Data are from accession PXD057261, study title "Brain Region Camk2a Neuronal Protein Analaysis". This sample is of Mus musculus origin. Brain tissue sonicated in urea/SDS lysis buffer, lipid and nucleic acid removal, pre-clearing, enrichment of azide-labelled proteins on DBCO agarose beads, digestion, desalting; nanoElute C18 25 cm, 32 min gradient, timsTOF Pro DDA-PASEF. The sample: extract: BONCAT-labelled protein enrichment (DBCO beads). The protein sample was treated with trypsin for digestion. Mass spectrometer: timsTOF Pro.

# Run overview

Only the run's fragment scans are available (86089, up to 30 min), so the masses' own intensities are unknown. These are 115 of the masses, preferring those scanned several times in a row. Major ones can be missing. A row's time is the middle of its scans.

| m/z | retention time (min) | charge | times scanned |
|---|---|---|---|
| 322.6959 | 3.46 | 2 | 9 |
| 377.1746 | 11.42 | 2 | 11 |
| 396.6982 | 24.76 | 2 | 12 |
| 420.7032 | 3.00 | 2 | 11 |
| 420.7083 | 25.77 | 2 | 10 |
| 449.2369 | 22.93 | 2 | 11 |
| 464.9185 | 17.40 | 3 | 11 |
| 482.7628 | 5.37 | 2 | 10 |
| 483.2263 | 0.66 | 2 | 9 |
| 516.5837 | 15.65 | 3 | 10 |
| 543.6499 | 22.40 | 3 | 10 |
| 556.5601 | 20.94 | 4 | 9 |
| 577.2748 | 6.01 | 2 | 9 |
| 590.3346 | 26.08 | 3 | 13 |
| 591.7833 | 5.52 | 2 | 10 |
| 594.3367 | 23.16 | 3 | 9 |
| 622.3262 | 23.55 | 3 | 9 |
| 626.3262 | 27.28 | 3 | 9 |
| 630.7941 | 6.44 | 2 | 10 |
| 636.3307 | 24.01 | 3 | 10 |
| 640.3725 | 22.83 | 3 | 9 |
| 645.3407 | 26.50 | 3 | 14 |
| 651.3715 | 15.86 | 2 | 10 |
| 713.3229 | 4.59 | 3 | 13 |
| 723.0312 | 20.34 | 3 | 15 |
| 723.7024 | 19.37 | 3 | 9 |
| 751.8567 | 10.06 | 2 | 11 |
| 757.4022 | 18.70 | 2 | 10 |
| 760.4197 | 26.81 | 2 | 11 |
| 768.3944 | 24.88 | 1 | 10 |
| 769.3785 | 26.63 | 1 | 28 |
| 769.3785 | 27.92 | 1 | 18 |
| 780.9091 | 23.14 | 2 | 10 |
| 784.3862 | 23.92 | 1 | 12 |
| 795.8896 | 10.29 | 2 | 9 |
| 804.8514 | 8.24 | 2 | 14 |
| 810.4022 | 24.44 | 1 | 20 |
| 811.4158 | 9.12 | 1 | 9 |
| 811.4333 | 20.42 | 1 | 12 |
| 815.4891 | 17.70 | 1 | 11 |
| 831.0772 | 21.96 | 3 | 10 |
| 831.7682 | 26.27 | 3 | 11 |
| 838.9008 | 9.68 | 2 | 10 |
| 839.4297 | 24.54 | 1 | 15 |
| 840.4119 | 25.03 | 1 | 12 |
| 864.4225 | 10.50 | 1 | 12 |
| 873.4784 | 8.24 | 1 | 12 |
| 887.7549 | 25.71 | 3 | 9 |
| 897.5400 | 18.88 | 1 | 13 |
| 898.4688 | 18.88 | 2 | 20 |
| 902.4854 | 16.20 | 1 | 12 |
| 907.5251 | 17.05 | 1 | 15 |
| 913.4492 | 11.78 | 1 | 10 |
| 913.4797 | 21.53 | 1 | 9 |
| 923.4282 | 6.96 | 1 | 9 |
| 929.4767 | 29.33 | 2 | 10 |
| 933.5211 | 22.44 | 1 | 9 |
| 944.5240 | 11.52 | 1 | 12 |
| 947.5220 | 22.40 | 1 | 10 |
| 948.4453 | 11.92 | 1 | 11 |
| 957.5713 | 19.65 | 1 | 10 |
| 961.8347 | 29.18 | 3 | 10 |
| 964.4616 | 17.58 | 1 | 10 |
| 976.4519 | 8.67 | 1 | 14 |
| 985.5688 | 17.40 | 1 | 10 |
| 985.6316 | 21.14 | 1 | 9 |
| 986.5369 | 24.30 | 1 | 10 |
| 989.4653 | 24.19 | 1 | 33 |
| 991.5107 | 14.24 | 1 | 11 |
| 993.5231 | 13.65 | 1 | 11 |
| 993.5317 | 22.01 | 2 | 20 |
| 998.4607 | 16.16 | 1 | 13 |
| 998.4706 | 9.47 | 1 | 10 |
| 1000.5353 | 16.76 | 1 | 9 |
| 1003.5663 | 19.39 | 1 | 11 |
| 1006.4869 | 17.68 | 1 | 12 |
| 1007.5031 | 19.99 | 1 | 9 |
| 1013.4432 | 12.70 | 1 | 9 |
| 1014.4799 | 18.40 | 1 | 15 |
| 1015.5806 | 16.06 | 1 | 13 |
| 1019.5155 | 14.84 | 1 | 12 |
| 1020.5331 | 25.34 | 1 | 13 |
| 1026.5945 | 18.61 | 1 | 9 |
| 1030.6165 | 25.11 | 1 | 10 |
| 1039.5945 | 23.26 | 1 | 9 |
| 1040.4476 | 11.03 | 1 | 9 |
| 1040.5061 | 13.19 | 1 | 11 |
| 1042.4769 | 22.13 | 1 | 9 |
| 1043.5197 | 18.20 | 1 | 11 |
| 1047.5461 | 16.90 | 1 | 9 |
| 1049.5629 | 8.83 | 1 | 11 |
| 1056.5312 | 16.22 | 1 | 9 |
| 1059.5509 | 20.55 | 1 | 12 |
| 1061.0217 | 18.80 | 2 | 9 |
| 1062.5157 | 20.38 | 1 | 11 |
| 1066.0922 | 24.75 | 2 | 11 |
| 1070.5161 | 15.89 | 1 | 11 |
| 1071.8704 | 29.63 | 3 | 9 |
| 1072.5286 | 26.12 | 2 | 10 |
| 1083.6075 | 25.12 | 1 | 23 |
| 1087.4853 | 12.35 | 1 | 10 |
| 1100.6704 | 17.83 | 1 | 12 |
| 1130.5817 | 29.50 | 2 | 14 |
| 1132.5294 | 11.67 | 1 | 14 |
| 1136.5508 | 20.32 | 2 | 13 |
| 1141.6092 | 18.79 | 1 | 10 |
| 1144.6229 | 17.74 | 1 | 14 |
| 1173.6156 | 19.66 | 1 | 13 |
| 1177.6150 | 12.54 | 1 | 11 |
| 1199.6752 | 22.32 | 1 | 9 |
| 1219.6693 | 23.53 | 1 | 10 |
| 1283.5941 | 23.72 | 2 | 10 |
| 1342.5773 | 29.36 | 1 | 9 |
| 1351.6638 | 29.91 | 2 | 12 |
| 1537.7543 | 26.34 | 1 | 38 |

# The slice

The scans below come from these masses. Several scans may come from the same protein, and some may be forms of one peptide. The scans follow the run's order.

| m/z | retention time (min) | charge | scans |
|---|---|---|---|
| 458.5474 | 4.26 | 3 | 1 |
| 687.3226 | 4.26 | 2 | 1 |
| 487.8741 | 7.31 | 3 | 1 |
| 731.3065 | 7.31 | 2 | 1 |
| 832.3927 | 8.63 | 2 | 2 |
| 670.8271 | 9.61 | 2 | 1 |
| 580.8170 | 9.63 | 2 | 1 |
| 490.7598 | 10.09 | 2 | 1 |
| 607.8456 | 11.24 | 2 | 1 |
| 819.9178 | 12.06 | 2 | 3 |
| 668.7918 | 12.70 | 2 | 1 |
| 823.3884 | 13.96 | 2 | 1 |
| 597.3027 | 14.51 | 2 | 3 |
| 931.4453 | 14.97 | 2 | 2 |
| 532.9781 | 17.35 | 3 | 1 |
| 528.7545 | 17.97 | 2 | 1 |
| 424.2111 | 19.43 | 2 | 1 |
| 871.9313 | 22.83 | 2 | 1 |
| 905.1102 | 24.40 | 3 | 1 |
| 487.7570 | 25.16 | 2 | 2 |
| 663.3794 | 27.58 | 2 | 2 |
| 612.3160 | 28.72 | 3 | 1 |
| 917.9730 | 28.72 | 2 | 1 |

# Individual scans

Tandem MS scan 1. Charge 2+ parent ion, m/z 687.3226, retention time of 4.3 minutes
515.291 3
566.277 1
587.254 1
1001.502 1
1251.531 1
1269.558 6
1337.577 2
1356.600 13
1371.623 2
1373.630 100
Peak labels: y4 (515.291); y8 (1001.502); precursor (1373.630)
Interpretation: NEEDENKPKDR (low, 60%)

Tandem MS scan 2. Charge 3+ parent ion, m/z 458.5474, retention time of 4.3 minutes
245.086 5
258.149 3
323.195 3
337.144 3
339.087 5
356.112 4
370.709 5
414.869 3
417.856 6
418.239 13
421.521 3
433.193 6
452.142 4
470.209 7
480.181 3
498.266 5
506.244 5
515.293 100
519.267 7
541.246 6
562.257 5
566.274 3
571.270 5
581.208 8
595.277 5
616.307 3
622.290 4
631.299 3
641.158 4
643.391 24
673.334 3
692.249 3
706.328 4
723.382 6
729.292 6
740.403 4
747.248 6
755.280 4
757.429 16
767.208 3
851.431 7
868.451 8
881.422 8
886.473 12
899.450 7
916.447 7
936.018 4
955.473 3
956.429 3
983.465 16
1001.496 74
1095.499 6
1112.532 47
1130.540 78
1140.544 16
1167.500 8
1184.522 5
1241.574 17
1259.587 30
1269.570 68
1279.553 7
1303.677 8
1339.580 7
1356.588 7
Peak labels: y4++ (258.149); b3-NH3 (356.112); y6-NH3++ (370.709); y3 (418.239); y4-NH3 (498.266); y4 (515.293); y5 (643.391); y6-NH3 (740.403); y6 (757.429); y7-H2O (868.451); y7 (886.473); y8 (1001.496); y9-H2O (1112.532); y9 (1130.540); y10-H2O (1241.574); y10 (1259.587)
Interpretation: NEEDENKPKDR (high, 99%)

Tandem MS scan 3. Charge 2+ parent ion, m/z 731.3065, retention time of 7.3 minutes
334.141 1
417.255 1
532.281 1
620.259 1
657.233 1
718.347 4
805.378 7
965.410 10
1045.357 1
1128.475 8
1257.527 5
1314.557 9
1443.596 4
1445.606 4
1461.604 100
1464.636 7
Peak labels: b3 (334.141); y4 (417.255); y5 (532.281); y11-H2O++ (620.259); b5 (657.233); y7 (718.347); y8 (805.378); y9 (965.410); b9 (1045.357); y10 (1128.475); y11 (1257.527); precursor (1461.604)
Interpretation: FGEYC[Carbamidomethyl]SGEDGKGR (high, 99%)

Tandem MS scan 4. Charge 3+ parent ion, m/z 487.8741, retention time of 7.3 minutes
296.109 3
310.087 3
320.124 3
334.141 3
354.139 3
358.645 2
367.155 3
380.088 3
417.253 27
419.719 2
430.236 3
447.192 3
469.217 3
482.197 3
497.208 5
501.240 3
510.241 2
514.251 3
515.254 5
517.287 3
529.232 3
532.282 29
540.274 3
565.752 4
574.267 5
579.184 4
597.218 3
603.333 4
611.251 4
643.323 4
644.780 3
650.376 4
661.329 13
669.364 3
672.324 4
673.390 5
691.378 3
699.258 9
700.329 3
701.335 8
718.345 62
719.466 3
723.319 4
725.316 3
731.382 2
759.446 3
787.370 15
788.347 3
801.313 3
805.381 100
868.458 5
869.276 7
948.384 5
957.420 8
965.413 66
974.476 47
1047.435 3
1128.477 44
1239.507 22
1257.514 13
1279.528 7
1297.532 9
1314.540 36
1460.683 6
The same neutral mass as scan 3, in a different charge state and at about the same time. Recurring here: that scan's b3, y4, y5, y7, y8, y9, y10 and y11.
Peak labels: b3 (334.141); y4 (417.253); precursor-NH3+++ (482.197); b4 (497.208); y5-NH3 (515.254); y5 (532.282); y6-H2O (643.323); y6 (661.329); y7-H2O (700.329); y7 (718.345); y8-H2O (787.370); y8-NH3 (788.347); y8 (805.381); y9-NH3 (948.384); y9 (965.413); y10 (1128.477); y11-H2O (1239.507); y11 (1257.514); y12-NH3 (1297.532); y12 (1314.540)
Interpretation: FGEYC[Carbamidomethyl]SGEDGKGR (high, 99%)

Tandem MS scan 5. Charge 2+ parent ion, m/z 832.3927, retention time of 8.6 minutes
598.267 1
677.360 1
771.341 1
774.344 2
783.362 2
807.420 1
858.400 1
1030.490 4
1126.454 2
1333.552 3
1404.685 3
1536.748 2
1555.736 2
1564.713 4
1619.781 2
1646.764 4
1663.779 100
Peak labels: y6 (677.360); b7 (771.341); y14-NH3++ (774.344); y9 (1030.490); b12 (1333.552); y13 (1404.685); y14 (1564.713); precursor (1663.779)
Interpretation: VC[Carbamidomethyl]TSSVHSESC[Carbamidomethyl]VIAK (fairly high, 90%)

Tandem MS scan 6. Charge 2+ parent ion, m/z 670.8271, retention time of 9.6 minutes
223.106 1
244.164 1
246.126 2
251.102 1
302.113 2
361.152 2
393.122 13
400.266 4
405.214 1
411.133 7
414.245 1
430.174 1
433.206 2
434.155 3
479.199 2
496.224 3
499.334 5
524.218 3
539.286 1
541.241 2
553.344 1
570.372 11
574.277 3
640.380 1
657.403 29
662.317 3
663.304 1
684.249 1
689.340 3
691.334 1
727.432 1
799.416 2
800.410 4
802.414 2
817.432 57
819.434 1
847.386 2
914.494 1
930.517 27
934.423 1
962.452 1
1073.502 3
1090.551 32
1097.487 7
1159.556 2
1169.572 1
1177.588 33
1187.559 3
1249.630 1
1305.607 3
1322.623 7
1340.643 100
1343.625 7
Peak labels: a2 (223.106); y2 (244.164); b2 (251.102); internal SC[Carbamidomethyl]L (361.152); b3-H2O (393.122); y3 (400.266); b3 (411.133); internal SAVR (414.245); internal C[Carbamidomethyl]LC[Carbamidomethyl] (434.155); a4 (496.224); y4 (499.334); b4 (524.218); y5-NH3 (553.344); y5 (570.372); y6-NH3 (640.380); y6 (657.403); precursor-NH3++ (662.317); b5 (684.249); y7-H2O (799.416); y7-NH3 (800.410); y7 (817.432); y8 (930.517); y9 (1090.551); b9 (1097.487); y10 (1177.588); precursor (1340.643)
Interpretation: YSC[Carbamidomethyl]LC[Carbamidomethyl]SAVRPK (high, 99%)

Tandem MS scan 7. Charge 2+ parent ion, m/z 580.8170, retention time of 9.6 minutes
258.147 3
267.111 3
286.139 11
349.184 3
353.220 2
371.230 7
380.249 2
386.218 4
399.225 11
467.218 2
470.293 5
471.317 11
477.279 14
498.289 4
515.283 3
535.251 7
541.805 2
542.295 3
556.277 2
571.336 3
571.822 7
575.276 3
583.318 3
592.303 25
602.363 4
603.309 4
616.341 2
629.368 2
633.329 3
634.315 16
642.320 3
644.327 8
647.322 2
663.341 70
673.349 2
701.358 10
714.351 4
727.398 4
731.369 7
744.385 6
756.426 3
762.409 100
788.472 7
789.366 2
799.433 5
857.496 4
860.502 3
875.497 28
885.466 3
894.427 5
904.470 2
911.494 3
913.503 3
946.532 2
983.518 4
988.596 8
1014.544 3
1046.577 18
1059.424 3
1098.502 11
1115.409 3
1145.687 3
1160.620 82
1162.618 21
Peak labels: a3 (258.147); b3 (286.139); a4 (371.230); b4 (399.225); a5 (470.293); y4 (477.279); b5 (498.289); precursor-H2O++ (571.822); y5-NH3 (575.276); y5 (592.303); y6 (663.341); y7-H2O (744.385); y7 (762.409); y8-H2O (857.496); y8 (875.497); y9 (988.596); precursor (1160.620)
Interpretation: GDLIVADSSRK (high, 99%)

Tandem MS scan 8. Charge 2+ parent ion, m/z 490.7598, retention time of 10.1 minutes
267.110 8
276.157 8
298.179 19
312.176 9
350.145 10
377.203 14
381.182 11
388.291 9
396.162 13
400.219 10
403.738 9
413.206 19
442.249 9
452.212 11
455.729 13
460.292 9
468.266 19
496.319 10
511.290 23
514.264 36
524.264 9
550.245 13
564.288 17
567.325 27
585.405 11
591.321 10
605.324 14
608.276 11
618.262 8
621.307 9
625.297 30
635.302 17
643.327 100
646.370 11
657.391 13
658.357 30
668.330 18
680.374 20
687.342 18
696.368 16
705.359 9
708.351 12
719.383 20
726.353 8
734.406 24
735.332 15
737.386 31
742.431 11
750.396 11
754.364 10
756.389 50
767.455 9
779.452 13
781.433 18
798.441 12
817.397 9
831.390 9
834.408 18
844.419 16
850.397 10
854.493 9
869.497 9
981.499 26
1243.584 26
Peak labels: y2 (276.157); y3 (377.203); y4 (514.264); y5-H2O (625.297); b6-H2O (687.342); b6 (705.359); y6 (756.389); b7 (834.408)
Interpretation: [Gln->pyro-Glu]-QIIEHTEK (high, 98%)

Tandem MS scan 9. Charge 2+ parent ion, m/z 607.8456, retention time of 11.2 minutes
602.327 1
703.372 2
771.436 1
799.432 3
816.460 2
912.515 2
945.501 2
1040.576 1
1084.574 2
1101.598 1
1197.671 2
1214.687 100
Peak labels: y5 (602.327); y6 (703.372); a7 (771.436); b7 (799.432); y7 (816.460); b8 (912.515); y8 (945.501); b9 (1040.576); y9-NH3 (1084.574); y9 (1101.598); precursor (1214.687)
Interpretation: LRELTGELQR (fairly high, 90%)

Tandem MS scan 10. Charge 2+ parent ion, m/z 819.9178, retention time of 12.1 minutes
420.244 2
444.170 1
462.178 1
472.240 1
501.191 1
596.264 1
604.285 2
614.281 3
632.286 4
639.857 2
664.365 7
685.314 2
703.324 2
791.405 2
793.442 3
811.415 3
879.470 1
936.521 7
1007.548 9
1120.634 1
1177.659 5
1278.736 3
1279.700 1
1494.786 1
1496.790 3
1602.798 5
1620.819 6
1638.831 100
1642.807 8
Peak labels: y4 (420.244); b5-H2O (444.170); b5 (462.178); b6-H2O (501.191); b7-H2O (614.281); b7 (632.286); y13++ (639.857); y6 (664.365); b8-H2O (685.314); b8 (703.324); y16++ (791.405); precursor-NH3++ (811.415); y9 (936.521); y10 (1007.548); y11 (1120.634); y12 (1177.659); y15 (1494.786); precursor (1638.831)
Interpretation: GSSETGLAGSKPFSSVK (high, 99%)

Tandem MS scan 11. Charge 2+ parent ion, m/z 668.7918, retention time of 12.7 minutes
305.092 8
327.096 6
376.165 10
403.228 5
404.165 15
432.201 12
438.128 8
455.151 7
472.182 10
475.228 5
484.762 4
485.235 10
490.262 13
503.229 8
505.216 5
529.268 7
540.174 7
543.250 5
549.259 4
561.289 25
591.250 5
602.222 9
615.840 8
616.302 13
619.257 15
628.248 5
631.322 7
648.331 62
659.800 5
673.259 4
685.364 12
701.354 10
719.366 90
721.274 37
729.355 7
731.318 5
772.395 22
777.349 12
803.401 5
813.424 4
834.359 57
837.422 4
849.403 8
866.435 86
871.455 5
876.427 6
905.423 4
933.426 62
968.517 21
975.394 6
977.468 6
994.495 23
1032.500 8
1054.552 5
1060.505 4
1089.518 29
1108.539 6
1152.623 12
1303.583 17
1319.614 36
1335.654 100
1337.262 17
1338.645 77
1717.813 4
Peak labels: b3 (305.092); a4 (376.165); b4 (404.165); y3 (432.201); b5 (503.229); y5 (721.274); y6 (834.359); y7 (933.426); y8 (1032.500); y9 (1089.518)
Interpretation: SC[Carbamidomethyl]GVVLC[Carbamidomethyl]EPC[Carbamidomethyl]R (high, 99%)

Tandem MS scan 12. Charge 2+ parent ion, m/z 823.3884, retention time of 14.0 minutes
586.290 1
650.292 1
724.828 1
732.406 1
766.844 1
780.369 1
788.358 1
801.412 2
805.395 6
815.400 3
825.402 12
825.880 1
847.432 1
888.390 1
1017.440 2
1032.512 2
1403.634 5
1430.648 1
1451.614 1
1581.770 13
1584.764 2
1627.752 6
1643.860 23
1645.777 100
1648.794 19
Peak labels: y5-CH4SO (586.290); y5 (650.292); y12++ (766.844); y7 (888.390); y8 (1017.440); y11 (1403.634)
Interpretation: IESWLETHAM[Oxidation]QER (fairly high, 90%)

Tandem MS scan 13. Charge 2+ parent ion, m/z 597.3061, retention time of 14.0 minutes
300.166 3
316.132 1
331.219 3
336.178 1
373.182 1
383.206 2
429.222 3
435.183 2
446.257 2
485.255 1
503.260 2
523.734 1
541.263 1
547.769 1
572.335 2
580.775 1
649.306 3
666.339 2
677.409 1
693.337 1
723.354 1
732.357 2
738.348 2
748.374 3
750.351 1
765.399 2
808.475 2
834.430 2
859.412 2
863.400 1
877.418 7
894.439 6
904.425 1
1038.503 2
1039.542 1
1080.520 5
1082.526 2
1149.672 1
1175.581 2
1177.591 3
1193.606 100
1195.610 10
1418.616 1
Peak labels: b2 (300.166); y2 (331.219); y6++ (383.206); y3-NH3 (429.222); y4-H2O (485.255); y4 (503.260); y5-NH3 (649.306); y5 (666.339); b6 (748.374); y6 (765.399); b7 (863.400); y7-NH3 (877.418); y7 (894.439); y8 (1080.520); precursor (1193.606)
Interpretation: LWEVYGDRR (high, 99%)

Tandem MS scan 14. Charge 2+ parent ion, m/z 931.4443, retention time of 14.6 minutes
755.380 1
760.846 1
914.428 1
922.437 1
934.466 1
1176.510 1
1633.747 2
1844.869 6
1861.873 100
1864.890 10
Peak labels: b8-H2O (755.380); y14++ (760.846); precursor-H2O++ (922.437); y10 (1176.510); y15 (1633.747); precursor (1861.873)
Interpretation: EVLSGVTSHGLSC[Carbamidomethyl]EVC[Carbamidomethyl]K (low, 60%)

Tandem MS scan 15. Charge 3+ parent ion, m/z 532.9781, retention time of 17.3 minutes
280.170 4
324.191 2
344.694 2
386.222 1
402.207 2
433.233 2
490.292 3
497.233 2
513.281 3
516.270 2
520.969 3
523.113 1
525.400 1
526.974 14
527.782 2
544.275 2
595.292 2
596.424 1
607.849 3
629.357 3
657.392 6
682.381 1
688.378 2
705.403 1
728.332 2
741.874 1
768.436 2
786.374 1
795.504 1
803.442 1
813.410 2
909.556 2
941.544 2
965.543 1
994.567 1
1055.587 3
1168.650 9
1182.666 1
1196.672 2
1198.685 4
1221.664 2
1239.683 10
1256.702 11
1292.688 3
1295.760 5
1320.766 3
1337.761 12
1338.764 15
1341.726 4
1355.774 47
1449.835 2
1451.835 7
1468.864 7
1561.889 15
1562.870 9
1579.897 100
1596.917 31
Peak labels: y4++ (280.170); b3-NH3 (324.191); y5++ (344.694); y6++ (402.207); y12+++ (490.292); precursor-H2O+++ (526.974); y5 (688.378); y6-NH3 (786.374); b8 (909.556); y9-NH3 (1168.650); y10-NH3 (1239.683); y10 (1256.702); b11-NH3 (1292.688); y11-H2O (1337.761); y11-NH3 (1338.764); y11 (1355.774); y12-NH3 (1451.835); y12 (1468.864); precursor (1596.917)
Interpretation: QLVALLRDEDRLR (high, 99%)

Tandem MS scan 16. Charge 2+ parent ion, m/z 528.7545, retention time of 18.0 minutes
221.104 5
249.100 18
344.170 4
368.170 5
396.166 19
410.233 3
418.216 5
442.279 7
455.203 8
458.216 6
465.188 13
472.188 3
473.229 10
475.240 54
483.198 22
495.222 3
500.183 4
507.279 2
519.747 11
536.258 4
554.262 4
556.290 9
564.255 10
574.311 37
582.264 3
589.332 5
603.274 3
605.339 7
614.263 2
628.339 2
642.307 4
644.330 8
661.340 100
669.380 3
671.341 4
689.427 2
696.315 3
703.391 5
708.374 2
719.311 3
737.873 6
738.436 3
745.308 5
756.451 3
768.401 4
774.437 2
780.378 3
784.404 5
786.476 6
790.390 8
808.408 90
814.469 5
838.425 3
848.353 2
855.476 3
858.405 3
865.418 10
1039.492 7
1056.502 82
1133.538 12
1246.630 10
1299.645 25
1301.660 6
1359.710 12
Peak labels: a2 (221.104); b2 (249.100); y2-NH3 (344.170); a3 (368.170); b3 (396.166); y3 (418.216); a4 (455.203); y4-NH3 (458.216); b4-H2O (465.188); y8++ (473.229); y4 (475.240); b4 (483.198); precursor-H2O++ (519.747); b5-H2O (564.255); y5 (574.311); b5 (582.264); y6 (661.340); b7 (696.315); y7-H2O (790.390); y7 (808.408); precursor (1056.502)
Interpretation: [Gln->pyro-Glu]-QHFSVGGWR (high, 99%)

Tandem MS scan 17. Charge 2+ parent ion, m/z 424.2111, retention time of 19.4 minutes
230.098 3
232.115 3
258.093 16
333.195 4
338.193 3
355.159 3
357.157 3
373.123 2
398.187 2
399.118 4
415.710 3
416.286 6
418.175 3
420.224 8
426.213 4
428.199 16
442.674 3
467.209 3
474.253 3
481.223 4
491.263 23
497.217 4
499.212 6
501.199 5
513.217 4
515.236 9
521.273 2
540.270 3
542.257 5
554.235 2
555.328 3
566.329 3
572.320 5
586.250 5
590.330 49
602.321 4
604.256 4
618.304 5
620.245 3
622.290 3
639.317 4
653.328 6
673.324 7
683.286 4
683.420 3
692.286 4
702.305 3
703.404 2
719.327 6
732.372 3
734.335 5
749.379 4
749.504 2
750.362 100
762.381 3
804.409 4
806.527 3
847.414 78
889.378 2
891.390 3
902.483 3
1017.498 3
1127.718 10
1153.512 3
Peak labels: a2 (230.098); b2 (258.093); y3 (420.224); b4 (428.199); y5 (590.330); precursor (847.414)
Interpretation: C[Carbamidomethyl]PLGLC[Carbamidomethyl]K (very low, 35%)

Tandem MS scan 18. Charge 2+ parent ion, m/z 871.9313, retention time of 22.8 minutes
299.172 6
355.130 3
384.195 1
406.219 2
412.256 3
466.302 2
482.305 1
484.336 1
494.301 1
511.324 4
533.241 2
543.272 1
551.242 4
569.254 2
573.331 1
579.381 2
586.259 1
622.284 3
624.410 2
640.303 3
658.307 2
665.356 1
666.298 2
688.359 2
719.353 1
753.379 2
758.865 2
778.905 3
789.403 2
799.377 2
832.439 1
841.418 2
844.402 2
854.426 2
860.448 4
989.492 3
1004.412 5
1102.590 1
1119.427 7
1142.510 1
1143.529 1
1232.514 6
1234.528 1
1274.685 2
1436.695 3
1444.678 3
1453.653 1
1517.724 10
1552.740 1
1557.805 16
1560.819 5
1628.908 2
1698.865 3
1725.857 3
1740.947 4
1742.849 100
Peak labels: b3 (299.172); y3 (406.219); b4 (412.256); b5-NH3 (494.301); b5 (511.324); y4 (543.272); b6 (624.410); y5 (658.307); y10++ (666.298); y7 (1004.412); y8 (1119.427); y9 (1232.514); y11 (1444.678); precursor (1742.849)
Interpretation: GQLLVLDC[Carbamidomethyl]WDHC[Carbamidomethyl]VK (fairly high, 90%)

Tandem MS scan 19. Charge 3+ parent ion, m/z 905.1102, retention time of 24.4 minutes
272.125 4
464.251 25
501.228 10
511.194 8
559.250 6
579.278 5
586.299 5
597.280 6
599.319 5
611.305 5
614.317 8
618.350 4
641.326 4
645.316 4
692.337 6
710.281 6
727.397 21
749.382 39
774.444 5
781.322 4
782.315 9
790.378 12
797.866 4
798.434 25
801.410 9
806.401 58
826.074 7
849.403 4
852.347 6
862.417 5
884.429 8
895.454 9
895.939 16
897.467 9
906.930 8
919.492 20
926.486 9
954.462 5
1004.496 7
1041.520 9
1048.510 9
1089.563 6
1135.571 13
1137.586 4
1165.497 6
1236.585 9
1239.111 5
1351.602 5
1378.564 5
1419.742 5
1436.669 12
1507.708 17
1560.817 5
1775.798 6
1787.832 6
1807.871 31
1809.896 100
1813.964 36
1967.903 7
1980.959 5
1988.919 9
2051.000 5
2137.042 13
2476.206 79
Peak labels: internal AEA (272.125); y4 (464.251); b5 (501.228); b6-NH3 (597.280); b6 (614.317); b7 (727.397); y7 (749.382); b8 (798.434); y8 (806.401); y9 (919.492); b9 (926.486); y10 (1048.510); b10 (1089.563); y11 (1135.571); b11 (1236.585); b13 (1436.669); b14 (1507.708); y17 (1787.832)
Interpretation: VTNGELLAQYM[Oxidation]AEAASELGPSTPYGK (high, 99%)

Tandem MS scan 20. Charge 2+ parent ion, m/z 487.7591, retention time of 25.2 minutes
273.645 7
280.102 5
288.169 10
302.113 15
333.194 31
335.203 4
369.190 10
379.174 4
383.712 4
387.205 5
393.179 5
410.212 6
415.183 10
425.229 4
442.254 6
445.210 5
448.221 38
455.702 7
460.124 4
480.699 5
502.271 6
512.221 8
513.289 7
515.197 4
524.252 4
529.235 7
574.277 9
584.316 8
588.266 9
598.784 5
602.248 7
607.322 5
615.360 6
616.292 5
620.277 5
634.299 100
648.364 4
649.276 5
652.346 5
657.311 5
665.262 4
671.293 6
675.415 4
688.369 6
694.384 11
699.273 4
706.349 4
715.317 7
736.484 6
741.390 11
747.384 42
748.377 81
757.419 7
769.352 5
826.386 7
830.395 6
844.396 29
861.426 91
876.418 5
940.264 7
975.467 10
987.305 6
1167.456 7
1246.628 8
Peak labels: internal WD (302.113); y2 (333.194); y3 (448.221); y4-H2O (616.292); y4 (634.299); y5 (747.384); y6-NH3 (844.396); y6 (861.426)
Interpretation: LNIWDWK (high, 99%)

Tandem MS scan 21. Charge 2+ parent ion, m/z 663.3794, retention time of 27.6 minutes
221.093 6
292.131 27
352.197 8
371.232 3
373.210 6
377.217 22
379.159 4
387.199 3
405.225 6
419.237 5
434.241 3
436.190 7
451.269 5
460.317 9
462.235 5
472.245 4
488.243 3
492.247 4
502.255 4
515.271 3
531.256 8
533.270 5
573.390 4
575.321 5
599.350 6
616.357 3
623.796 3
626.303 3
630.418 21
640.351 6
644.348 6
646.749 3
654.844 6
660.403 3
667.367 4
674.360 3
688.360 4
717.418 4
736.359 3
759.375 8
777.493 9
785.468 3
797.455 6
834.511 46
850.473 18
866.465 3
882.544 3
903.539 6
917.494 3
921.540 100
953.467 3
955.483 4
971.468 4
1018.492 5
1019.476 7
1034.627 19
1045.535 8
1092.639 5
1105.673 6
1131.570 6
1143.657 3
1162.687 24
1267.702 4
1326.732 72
Peak labels: b2 (221.093); b3 (292.131); internal GLSL (371.232); b4-H2O (387.199); y4 (460.317); b5 (492.247); b6-H2O (531.256); y5 (573.390); y6 (630.418); y7 (777.493); y8 (834.511); y9-H2O (903.539); y9 (921.540); b10 (953.467); y10 (1034.627); y11 (1105.673); y12 (1162.687)
Interpretation: YGAISGFGLSLIK (high, 99%)

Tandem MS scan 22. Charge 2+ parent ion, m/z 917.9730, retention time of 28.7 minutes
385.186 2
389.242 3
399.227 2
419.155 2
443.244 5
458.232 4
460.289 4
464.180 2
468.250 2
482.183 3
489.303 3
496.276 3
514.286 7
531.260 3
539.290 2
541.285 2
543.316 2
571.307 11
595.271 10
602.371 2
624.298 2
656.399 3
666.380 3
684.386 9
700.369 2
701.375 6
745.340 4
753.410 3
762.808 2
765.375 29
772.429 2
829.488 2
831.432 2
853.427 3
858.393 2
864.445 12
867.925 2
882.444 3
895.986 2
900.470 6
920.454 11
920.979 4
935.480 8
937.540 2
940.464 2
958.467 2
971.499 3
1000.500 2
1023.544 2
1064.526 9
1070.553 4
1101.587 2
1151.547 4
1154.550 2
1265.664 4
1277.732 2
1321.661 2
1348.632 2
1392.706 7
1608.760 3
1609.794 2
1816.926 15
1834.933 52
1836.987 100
Peak labels: b4 (443.244); y8++ (468.250); y3 (482.183); b5-H2O (496.276); b5 (514.286); a6 (543.316); b6 (571.307); y4 (595.271); y11-NH3++ (624.298); a7 (656.399); b7-H2O (666.380); b7 (684.386); y6-CH4SO (701.375); b8-H2O (753.410); y6 (765.375); y7 (864.445); b9-H2O (882.444); b9 (900.470); y8 (935.480); b10 (971.499); y9 (1064.526); b11 (1070.553); y10 (1151.547); y12 (1321.661); y13 (1392.706); y15 (1608.760); precursor (1834.933)
Interpretation: IIDTAGLSEAVGLLM[Oxidation]C[Carbamidomethyl]R (high, 99%)

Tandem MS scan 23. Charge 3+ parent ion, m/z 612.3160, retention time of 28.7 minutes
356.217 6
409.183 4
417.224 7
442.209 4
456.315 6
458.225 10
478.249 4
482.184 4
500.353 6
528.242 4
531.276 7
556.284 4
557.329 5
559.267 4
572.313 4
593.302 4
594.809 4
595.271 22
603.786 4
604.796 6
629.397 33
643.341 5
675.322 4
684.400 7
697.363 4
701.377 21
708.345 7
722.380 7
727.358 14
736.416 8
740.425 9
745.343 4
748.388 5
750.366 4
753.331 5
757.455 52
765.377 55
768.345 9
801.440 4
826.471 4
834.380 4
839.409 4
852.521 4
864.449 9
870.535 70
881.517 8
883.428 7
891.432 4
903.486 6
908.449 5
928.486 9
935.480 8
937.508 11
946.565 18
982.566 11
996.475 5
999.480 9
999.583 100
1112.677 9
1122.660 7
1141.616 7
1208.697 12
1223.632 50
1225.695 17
Same neutral mass as scan 22, at another charge and at about the same time. Shared peaks include scan 22's b7, y3, y4, y6, y7 and y8.
Peak labels: y3 (482.184); y4-CH4SO (531.276); y4 (595.271); b7 (684.400); y6-CH4SO (701.377); y5 (708.345); y6 (765.377); y7 (864.449); y8 (935.480)
Interpretation: IIDTAGLSEAVGLLM[Oxidation]C[Carbamidomethyl]R (fairly high, 90%)

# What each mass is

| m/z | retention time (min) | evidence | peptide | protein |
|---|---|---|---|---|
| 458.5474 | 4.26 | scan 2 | NEEDENKPKDR | Kiaa0513 |
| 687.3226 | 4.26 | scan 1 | NEEDENKPKDR (uncertain) | Kiaa0513, if the peptide is right |
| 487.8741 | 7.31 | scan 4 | FGEYC[Carbamidomethyl]SGEDGKGR | Kiaa0513 |
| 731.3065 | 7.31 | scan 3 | FGEYC[Carbamidomethyl]SGEDGKGR | Kiaa0513 |
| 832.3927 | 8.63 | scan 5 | VC[Carbamidomethyl]TSSVHSESC[Carbamidomethyl]VIAK | Dgkd |
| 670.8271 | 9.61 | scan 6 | YSC[Carbamidomethyl]LC[Carbamidomethyl]SAVRPK | Trim32 |
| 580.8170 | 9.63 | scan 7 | GDLIVADSSRK | Trim32 |
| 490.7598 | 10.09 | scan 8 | [Gln->pyro-Glu]-QIIEHTEK | Dgkd |
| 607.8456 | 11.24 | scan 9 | LRELTGELQR | Trim32 |
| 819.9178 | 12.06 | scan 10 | GSSETGLAGSKPFSSVK | Plekha5 |
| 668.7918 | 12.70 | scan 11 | SC[Carbamidomethyl]GVVLC[Carbamidomethyl]EPC[Carbamidomethyl]R | Trim32 |
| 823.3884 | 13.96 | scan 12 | IESWLETHAM[Oxidation]QER | Ube2o |
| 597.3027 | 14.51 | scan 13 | LWEVYGDRR | Cdc40 |
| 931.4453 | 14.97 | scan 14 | EVLSGVTSHGLSC[Carbamidomethyl]EVC[Carbamidomethyl]K (uncertain) | Dgkd, if the peptide is right |
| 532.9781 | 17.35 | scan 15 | QLVALLRDEDRLR | Epn1 |
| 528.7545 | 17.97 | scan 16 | [Gln->pyro-Glu]-QHFSVGGWR | Ube2o |
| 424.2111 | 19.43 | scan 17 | C[Carbamidomethyl]PLGLC[Carbamidomethyl]K (only a guess) | Dgkd, if the peptide is right |
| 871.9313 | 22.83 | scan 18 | GQLLVLDC[Carbamidomethyl]WDHC[Carbamidomethyl]VK | Trim32 |
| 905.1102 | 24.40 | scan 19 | VTNGELLAQYM[Oxidation]AEAASELGPSTPYGK | Sh3glb2 |
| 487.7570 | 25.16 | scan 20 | LNIWDWK | Cdc40 |
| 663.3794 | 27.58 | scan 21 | YGAISGFGLSLIK | Ndfip1 |
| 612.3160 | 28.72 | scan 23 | IIDTAGLSEAVGLLM[Oxidation]C[Carbamidomethyl]R | Trim32 |
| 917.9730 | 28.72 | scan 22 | IIDTAGLSEAVGLLM[Oxidation]C[Carbamidomethyl]R | Trim32 |

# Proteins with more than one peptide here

- Scans 2, 3 and 4: 2 peptides of Uncharacterized protein KIAA0513 (Kiaa0513, Q8R0A7). These scans cover residues 121-133 and 256-266 of its 407 residues. Scan 1 may belong here too.
- Scans 5 and 8: 2 peptides of Diacylglycerol kinase delta (Dgkd, E9PUQ8). These scans cover residues 622-629 and 662-676 of its 1220 residues. Scans 14 and 17 may belong here too.
- Scans 6, 7, 9, 11, 18, 22 and 23: 6 peptides of E3 ubiquitin-protein ligase TRIM32 (Trim32, Q8CH72). These scans cover residues 86-102, 115-125, 157-166, 509-519, 589-599 and 630-643 of its 655 residues.
- Scans 12 and 16: 2 peptides of (E3-independent) E2 ubiquitin-conjugating enzyme UBE2O (Ube2o, Q6ZPJ3). These scans cover residues 1126-1134 and 1139-1151 of its 1288 residues.
- Scans 13 and 20: 2 peptides of Pre-mRNA-processing factor 17 (Cdc40, Q9DC48). These scans cover residues 315-323 and 532-538 of its 579 residues.